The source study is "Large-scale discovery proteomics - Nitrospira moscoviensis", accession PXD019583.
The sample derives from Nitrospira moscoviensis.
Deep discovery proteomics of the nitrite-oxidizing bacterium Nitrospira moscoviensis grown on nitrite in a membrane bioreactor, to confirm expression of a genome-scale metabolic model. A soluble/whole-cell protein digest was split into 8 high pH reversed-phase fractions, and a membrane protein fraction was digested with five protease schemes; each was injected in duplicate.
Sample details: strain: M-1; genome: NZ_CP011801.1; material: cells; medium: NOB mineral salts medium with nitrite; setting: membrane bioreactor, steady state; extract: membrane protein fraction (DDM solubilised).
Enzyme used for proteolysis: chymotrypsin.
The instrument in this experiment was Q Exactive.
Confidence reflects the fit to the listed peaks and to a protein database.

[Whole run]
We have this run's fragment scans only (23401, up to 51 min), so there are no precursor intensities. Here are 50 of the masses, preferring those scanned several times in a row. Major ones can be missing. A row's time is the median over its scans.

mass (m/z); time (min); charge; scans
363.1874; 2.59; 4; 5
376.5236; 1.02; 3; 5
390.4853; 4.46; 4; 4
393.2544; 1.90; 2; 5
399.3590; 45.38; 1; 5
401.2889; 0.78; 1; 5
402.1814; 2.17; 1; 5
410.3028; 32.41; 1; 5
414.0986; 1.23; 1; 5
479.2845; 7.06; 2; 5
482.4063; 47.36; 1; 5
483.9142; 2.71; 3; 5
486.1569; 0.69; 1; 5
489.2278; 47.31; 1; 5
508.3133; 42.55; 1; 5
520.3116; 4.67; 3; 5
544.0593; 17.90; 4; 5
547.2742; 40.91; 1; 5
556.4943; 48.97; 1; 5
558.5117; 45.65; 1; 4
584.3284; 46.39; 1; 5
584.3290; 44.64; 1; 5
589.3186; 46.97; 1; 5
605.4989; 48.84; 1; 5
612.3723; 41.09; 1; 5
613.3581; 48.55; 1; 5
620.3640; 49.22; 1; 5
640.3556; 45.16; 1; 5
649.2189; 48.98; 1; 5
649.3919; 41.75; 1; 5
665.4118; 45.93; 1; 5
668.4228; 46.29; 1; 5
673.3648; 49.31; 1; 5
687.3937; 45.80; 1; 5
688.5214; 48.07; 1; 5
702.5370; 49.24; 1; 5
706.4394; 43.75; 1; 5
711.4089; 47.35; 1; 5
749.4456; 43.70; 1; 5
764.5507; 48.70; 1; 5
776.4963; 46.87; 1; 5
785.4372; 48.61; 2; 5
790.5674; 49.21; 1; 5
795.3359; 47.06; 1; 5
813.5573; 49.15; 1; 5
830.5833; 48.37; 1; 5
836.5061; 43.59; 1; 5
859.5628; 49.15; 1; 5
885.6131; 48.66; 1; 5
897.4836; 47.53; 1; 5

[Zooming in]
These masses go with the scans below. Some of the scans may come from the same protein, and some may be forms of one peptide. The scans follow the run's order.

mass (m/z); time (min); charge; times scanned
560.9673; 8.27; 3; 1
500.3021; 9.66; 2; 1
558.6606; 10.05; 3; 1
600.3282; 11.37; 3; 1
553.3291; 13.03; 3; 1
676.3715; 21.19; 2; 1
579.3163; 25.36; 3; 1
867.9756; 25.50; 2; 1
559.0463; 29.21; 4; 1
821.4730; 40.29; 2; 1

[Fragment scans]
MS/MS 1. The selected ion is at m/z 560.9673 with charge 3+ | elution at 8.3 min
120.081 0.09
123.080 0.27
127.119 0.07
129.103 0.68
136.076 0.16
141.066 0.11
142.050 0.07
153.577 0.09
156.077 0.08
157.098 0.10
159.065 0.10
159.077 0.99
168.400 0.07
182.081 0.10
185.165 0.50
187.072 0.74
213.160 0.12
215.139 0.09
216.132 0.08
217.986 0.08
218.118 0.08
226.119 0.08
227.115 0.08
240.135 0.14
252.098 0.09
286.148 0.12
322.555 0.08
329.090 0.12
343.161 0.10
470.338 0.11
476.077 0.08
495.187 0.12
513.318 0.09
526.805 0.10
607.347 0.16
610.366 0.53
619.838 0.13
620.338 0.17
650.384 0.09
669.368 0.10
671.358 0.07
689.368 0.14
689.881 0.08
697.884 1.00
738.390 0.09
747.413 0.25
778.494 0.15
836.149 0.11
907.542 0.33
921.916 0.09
Interpretation: DAVGVADRKQSRSKY with an M+1 precursor
Chance of being right: 90%
Source protein: Small ribosomal subunit protein uS12 (rpsL, A0A0K2G9T8)
Fragment matches: y12²⁺ = 697.884, a2 = 159.077, b2 = 187.072, internal-VG-CO = 129.103, y13²⁺ = 747.413, y10²⁺ M+1 = 620.338, imm(Y) = 136.076, y12-NH3²⁺ = 689.368, y10²⁺ = 619.838, y11²⁺ = 669.368, y8²⁺ = 526.805, internal-VG = 157.098, b4 = 343.161, y1 = 182.081, internal-SK = 216.132

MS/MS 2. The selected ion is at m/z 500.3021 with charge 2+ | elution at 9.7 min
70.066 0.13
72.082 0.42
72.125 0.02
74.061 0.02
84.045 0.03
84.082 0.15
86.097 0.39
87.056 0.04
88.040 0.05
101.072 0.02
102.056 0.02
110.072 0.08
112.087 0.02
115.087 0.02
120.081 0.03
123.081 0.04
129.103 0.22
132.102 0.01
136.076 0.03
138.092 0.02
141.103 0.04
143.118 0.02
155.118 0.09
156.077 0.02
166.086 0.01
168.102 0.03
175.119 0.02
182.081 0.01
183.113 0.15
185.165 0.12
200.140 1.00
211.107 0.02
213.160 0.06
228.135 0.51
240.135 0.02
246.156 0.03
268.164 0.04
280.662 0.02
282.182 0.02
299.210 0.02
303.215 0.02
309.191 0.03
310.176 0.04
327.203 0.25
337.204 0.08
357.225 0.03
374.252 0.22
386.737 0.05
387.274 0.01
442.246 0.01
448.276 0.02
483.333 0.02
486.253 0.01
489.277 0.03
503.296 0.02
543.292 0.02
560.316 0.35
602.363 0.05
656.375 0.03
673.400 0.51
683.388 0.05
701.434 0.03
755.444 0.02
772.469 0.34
Interpretation: NLVLGEKRA
Chance of being right: 90%
Fragment matches: a2 = 200.140, b2 = 228.135, y6 = 673.400, imm(V) = 72.082, imm(L/I) = 86.097, y5 = 560.316, y7 = 772.469, b3 = 327.203, y3 = 374.252, imm(K-NH3) = 84.082, internal-LV-CO = 185.165, y6²⁺ = 337.204, internal-LV = 213.160, y7²⁺ = 386.737, a1 = 87.056, b3-NH3 = 310.176, imm(E-H2O) = 84.045, y6-NH3 = 656.375, b3-H2O = 309.191, y2 = 246.156, y3-NH3 = 357.225, y5-NH3 = 543.292, y5²⁺ = 280.662, y4 = 503.296, imm(E) = 102.056, b2-NH3 = 211.107, a3 = 299.210, imm(R-NH3) = 112.087, y7-NH3 = 755.444

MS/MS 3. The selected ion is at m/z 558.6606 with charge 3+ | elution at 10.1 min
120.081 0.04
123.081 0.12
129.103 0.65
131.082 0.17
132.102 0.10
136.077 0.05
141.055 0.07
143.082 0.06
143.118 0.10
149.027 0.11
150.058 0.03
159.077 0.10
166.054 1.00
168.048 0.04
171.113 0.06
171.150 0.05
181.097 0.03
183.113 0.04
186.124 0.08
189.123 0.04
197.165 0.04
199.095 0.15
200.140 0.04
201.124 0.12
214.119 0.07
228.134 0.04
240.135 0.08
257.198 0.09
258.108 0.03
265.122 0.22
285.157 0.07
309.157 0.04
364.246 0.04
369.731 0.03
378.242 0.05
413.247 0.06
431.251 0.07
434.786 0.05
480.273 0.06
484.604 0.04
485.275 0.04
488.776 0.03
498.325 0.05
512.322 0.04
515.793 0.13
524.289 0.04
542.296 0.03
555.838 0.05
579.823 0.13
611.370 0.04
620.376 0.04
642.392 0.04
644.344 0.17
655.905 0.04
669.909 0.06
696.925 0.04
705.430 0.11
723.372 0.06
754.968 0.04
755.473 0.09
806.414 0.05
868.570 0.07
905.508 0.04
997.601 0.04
Interpretation: KKKQELIEKNVAVM[+15.9949]
Chance of being right: 99%
Source protein: 2-oxoglutarate:ferredoxin oxidoreductase, gamma subunit (forC, A0A0K2G856)
Fragment matches: y1 = 166.054, b2²⁺ = 129.103, y2 = 265.122, y2-CH4SO = 201.124, b12²⁺ = 705.430, internal-VA-CO = 143.118, b6 = 755.473, b2 = 257.198, internal-NV-CO = 186.124, internal-NV = 214.119, b7 = 868.570, internal-NVA = 285.157, b11²⁺ = 669.909, internal-VA = 171.113, b6²⁺ = 378.242, b7²⁺ = 434.786, y7 = 806.414, b10²⁺ = 620.376, b5 = 642.392, b12-NH3²⁺ = 696.925, b8 = 997.601, b10-H2O²⁺ = 611.370, y5-CH4SO = 485.275, b13²⁺ = 754.968, b6-NH3²⁺ = 369.731, internal-QE = 258.108

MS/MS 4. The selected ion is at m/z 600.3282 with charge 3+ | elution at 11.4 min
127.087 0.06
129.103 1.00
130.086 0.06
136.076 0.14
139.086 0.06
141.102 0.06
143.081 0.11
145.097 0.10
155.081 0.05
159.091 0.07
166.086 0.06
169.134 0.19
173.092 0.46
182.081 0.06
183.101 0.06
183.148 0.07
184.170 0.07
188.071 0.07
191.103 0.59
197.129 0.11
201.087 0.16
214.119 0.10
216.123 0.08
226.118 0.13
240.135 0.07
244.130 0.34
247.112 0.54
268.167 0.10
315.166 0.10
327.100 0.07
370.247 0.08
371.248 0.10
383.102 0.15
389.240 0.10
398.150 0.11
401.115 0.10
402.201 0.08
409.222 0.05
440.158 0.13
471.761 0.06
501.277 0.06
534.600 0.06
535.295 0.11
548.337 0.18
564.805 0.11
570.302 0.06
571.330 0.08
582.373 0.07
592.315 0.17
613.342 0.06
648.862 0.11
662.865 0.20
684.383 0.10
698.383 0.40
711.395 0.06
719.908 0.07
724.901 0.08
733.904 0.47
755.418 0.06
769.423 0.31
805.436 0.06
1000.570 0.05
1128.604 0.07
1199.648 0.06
Interpretation: ASKDVKRVDEPVAAAATA
Chance of being right: 90%
Source protein: 2-oxoglutarate:ferredoxin oxidoreductase, gamma subunit (forC, A0A0K2G856)
Fragment matches: y2 = 191.103, b14²⁺ = 733.904, y2-H2O = 173.092, b13²⁺ = 698.383, y3-H2O = 244.130, b15²⁺ = 769.423, b12²⁺ = 662.865, b10²⁺ = 564.805, y4-H2O = 315.166, internal-PVA = 268.167, internal-AAA = 214.119, b4 = 402.201, b14-H2O²⁺ = 724.901, b10 = 1128.604

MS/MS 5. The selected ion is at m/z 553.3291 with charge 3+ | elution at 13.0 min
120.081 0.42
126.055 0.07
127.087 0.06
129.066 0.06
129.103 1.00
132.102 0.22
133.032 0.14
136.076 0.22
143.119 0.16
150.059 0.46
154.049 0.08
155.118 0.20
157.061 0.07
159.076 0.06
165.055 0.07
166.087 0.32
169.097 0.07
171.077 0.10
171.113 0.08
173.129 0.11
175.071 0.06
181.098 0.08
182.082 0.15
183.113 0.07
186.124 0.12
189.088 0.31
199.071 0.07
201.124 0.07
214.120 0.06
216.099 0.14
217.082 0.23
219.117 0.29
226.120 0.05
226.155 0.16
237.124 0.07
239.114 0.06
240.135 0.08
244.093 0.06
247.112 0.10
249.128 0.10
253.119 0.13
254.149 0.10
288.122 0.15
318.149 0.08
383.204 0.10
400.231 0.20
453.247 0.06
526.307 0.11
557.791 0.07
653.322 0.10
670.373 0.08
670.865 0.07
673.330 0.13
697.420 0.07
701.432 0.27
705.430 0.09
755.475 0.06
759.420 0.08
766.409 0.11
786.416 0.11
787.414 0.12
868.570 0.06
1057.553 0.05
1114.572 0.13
Compared with scan 3, the neutral mass is about 15.99 Da lighter. Recurring here: that scan's b2²⁺, b6, b7 and b12²⁺. Moved by the same mass: that scan's y1 to 150.059, y2 to 249.128.
Interpretation: KKKQELIEKNVAVM
Chance of being right: 90%
Source protein: 2-oxoglutarate:ferredoxin oxidoreductase, gamma subunit (forC, A0A0K2G856)
Fragment matches: b2²⁺ = 129.103, y1 = 150.059, y2 = 249.128, b12²⁺ = 705.430, b6 = 755.475, b7 = 868.570

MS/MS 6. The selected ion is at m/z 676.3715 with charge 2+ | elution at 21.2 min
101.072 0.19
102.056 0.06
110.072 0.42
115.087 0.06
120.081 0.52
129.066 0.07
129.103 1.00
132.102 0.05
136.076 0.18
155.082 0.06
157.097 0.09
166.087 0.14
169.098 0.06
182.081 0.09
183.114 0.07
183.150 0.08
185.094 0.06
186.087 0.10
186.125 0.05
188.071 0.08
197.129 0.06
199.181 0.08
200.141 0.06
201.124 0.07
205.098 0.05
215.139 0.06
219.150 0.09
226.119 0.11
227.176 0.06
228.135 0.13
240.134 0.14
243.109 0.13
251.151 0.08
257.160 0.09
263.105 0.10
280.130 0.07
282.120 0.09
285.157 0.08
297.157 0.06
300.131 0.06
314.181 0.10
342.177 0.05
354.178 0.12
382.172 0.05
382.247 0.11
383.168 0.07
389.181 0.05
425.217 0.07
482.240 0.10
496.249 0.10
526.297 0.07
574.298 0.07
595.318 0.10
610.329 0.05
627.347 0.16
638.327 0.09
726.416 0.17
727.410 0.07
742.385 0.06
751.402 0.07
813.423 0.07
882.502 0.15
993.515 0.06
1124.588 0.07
Interpretation: AGVGGQGVVTGSHIL
Chance of being right: 99%
Source protein: 2-oxoglutarate:ferredoxin oxidoreductase, gamma subunit (forC, A0A0K2G856)
Fragment matches: imm(H) = 110.072, a2 = 101.072, y7 = 726.416, y6 = 627.347, y9 = 882.502, internal-GGQ = 243.109, b3 = 228.135, y3 = 382.247, a5 = 314.181, internal-GSH = 282.120, a4 = 257.160, b4 = 285.157, b2 = 129.066, internal-TGSH = 383.168, y5 = 526.297, y2-H2O = 227.176, a3 = 200.141, internal-GGQG = 300.131, b5 = 342.177, y1 = 132.102

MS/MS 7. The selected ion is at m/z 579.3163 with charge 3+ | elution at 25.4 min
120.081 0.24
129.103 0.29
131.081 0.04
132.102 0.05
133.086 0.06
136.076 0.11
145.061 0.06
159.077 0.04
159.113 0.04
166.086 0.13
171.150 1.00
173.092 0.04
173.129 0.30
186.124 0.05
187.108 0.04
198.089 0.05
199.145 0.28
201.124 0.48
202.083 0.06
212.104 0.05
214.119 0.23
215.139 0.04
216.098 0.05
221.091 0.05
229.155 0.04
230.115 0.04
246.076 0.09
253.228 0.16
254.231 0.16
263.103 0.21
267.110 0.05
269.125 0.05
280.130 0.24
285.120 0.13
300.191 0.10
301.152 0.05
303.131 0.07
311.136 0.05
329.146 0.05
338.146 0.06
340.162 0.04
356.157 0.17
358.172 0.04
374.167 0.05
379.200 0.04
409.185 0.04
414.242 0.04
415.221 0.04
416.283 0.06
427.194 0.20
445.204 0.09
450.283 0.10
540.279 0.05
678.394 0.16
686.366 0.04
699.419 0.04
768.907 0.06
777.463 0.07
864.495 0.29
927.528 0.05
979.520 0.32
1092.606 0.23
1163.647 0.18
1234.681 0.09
Interpretation: VVSGGTAALDSVVERKF with an M+1 precursor
Chance of being right: 90%
Source protein: 2-oxoglutarate:ferredoxin oxidoreductase, gamma subunit (forC, A0A0K2G856)
Fragment matches: a2 = 171.150, y8 = 979.520, y7 = 864.495, b2 = 199.145, imm(F) = 120.081, y9 = 1092.606, y10 = 1163.647, y5 = 678.394, y1 = 166.086, y3 = 450.283, y11 = 1234.681, y6 = 777.463, internal-SGGT = 303.131, y15²⁺ = 768.907, internal-SG = 145.061, internal-SGG = 202.083, internal-GGT-H2O = 198.089, internal-GGT = 216.098, internal-GTA-H2O = 212.104, internal-VSGG = 301.152, internal-VS-CO = 159.113, internal-GT = 159.077, internal-VS = 187.108, internal-GTA = 230.115, internal-LDSV = 415.221, internal-TA = 173.092, internal-GT-CO = 131.081

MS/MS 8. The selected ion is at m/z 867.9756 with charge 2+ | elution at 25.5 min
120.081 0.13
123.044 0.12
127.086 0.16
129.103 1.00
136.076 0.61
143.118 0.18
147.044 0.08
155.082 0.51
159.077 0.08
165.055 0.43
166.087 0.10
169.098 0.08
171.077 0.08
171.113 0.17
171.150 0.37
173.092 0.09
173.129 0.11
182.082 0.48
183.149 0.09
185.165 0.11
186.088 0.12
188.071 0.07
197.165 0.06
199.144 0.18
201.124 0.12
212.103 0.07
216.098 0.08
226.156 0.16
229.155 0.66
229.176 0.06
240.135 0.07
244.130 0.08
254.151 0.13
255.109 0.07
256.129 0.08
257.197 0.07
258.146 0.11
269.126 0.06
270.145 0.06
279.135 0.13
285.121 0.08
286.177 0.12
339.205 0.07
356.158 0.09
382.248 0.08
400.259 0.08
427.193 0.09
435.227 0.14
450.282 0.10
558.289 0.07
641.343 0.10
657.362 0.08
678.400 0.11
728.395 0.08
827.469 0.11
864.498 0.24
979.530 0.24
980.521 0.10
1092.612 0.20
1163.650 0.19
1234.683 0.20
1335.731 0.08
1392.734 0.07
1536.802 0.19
Interpretation: VVSGGTAALDSVVERKF
Chance of being right: 99%
Source protein: 2-oxoglutarate:ferredoxin oxidoreductase, gamma subunit (forC, A0A0K2G856)
Fragment matches: a2 = 171.150, y7 = 864.498, y8 = 979.530, y9 = 1092.612, y11 = 1234.683, y10 = 1163.650, y15 = 1536.802, b2 = 199.144, imm(F) = 120.081, b3 = 286.177, y5 = 678.400, y3 = 450.282, y1 = 166.087, internal-GGT = 216.098, internal-VSG = 244.130, y12 = 1335.731, y13 = 1392.734

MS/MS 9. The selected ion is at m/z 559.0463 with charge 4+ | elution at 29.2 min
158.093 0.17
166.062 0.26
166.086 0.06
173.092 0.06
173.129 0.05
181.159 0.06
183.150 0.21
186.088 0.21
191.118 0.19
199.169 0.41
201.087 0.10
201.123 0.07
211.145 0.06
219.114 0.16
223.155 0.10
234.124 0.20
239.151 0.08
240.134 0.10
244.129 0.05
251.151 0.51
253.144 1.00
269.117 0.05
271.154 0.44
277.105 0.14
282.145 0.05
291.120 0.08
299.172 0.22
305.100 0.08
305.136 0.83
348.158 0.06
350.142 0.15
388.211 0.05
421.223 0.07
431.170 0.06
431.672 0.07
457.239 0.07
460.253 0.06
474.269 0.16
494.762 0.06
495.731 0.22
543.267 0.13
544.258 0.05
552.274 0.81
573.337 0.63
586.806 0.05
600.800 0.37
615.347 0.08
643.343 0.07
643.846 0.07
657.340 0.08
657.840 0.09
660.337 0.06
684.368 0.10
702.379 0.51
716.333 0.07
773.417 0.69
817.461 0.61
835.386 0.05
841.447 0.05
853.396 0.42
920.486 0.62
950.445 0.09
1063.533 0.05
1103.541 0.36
Interpretation: IHHRAPEFDPIFAEVREGL
Chance of being right: 99%
Source protein: Serine-glyoxylate transaminase (sgaA, A0A0K2GGS4)
Fragment matches: b9²⁺ = 552.274, y7 = 773.417, y5 = 573.337, y8 = 920.486, y6 = 702.379, b2 = 251.151, b10²⁺ = 600.800, b9 = 1103.541, b5-H2O²⁺ = 299.172, internal-PI-CO = 183.150, internal-FA-CO = 191.118, internal-FA = 219.114, y4 = 474.269, b9-H2O²⁺ = 543.267, a2 = 223.155, internal-AE = 201.087, y6-H2O = 684.368, b11²⁺ M+1 = 657.840, b5 = 615.347, b11²⁺ = 657.340, y4-NH3 = 457.239, b7²⁺ = 421.223, internal-PI = 211.145, internal-AE-CO = 173.092, internal-FAE = 348.158, b8²⁺ = 494.762, b7 = 841.447, b3 = 388.211

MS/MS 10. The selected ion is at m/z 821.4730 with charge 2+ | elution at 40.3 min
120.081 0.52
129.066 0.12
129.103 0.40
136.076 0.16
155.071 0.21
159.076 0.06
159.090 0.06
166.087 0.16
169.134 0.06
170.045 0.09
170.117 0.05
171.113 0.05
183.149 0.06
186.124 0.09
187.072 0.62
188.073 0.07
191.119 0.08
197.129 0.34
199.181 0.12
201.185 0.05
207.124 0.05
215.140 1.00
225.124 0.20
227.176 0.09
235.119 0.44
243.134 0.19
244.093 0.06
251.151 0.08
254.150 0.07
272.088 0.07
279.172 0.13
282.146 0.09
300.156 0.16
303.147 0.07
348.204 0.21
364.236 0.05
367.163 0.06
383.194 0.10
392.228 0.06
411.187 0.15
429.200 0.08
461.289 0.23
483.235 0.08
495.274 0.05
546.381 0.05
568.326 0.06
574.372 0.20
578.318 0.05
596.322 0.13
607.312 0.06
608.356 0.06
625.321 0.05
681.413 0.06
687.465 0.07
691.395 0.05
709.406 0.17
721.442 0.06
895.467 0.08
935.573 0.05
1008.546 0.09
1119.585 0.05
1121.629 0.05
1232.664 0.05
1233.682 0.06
Interpretation: EIGEITFPHIIIIF
Chance of being right: 85%
Next best: another sequence or form, 15%
Source protein: 2-oxoglutarate:ferredoxin oxidoreductase, gamma subunit (forC, A0A0K2G856)
Fragment matches: a2 = 215.140, imm(F) = 120.081, internal-PHII = 461.289, internal-PHI = 348.204, internal-PHIII = 574.372, b2-H2O = 225.124, b2 = 243.134, y1 = 166.087, b3 = 300.156, b4-H2O = 411.187, y2 = 279.172, b3-H2O = 282.146, b4 = 429.200, internal-TFPH = 483.235, internal-FPHI = 495.274, b10-H2O = 1119.585, b6-H2O = 625.321, y12-H2O²⁺ = 691.395, internal-HII = 364.236, b11-H2O = 1232.664

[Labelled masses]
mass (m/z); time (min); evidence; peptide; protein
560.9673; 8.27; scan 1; DAVGVADRKQSRSKY with an M+1 precursor; rpsL
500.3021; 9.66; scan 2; NLVLGEKRA; -
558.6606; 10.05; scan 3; KKKQELIEKNVAVM[+15.9949]; forC
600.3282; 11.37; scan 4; ASKDVKRVDEPVAAAATA; forC
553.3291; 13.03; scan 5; KKKQELIEKNVAVM; forC
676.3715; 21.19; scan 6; AGVGGQGVVTGSHIL; forC
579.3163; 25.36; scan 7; VVSGGTAALDSVVERKF with an M+1 precursor; forC
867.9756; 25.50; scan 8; VVSGGTAALDSVVERKF; forC
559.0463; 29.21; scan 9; IHHRAPEFDPIFAEVREGL; sgaA
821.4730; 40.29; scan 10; EIGEITFPHIIIIF; forC

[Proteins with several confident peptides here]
- Scans 3, 4, 5, 6, 7, 8 and 10: 5 peptides of 2-oxoglutarate:ferredoxin oxidoreductase, gamma subunit (forC, A0A0K2G856). These scans cover residues 10-24, 63-76, 179-209 and 222-239 of its 239 residues.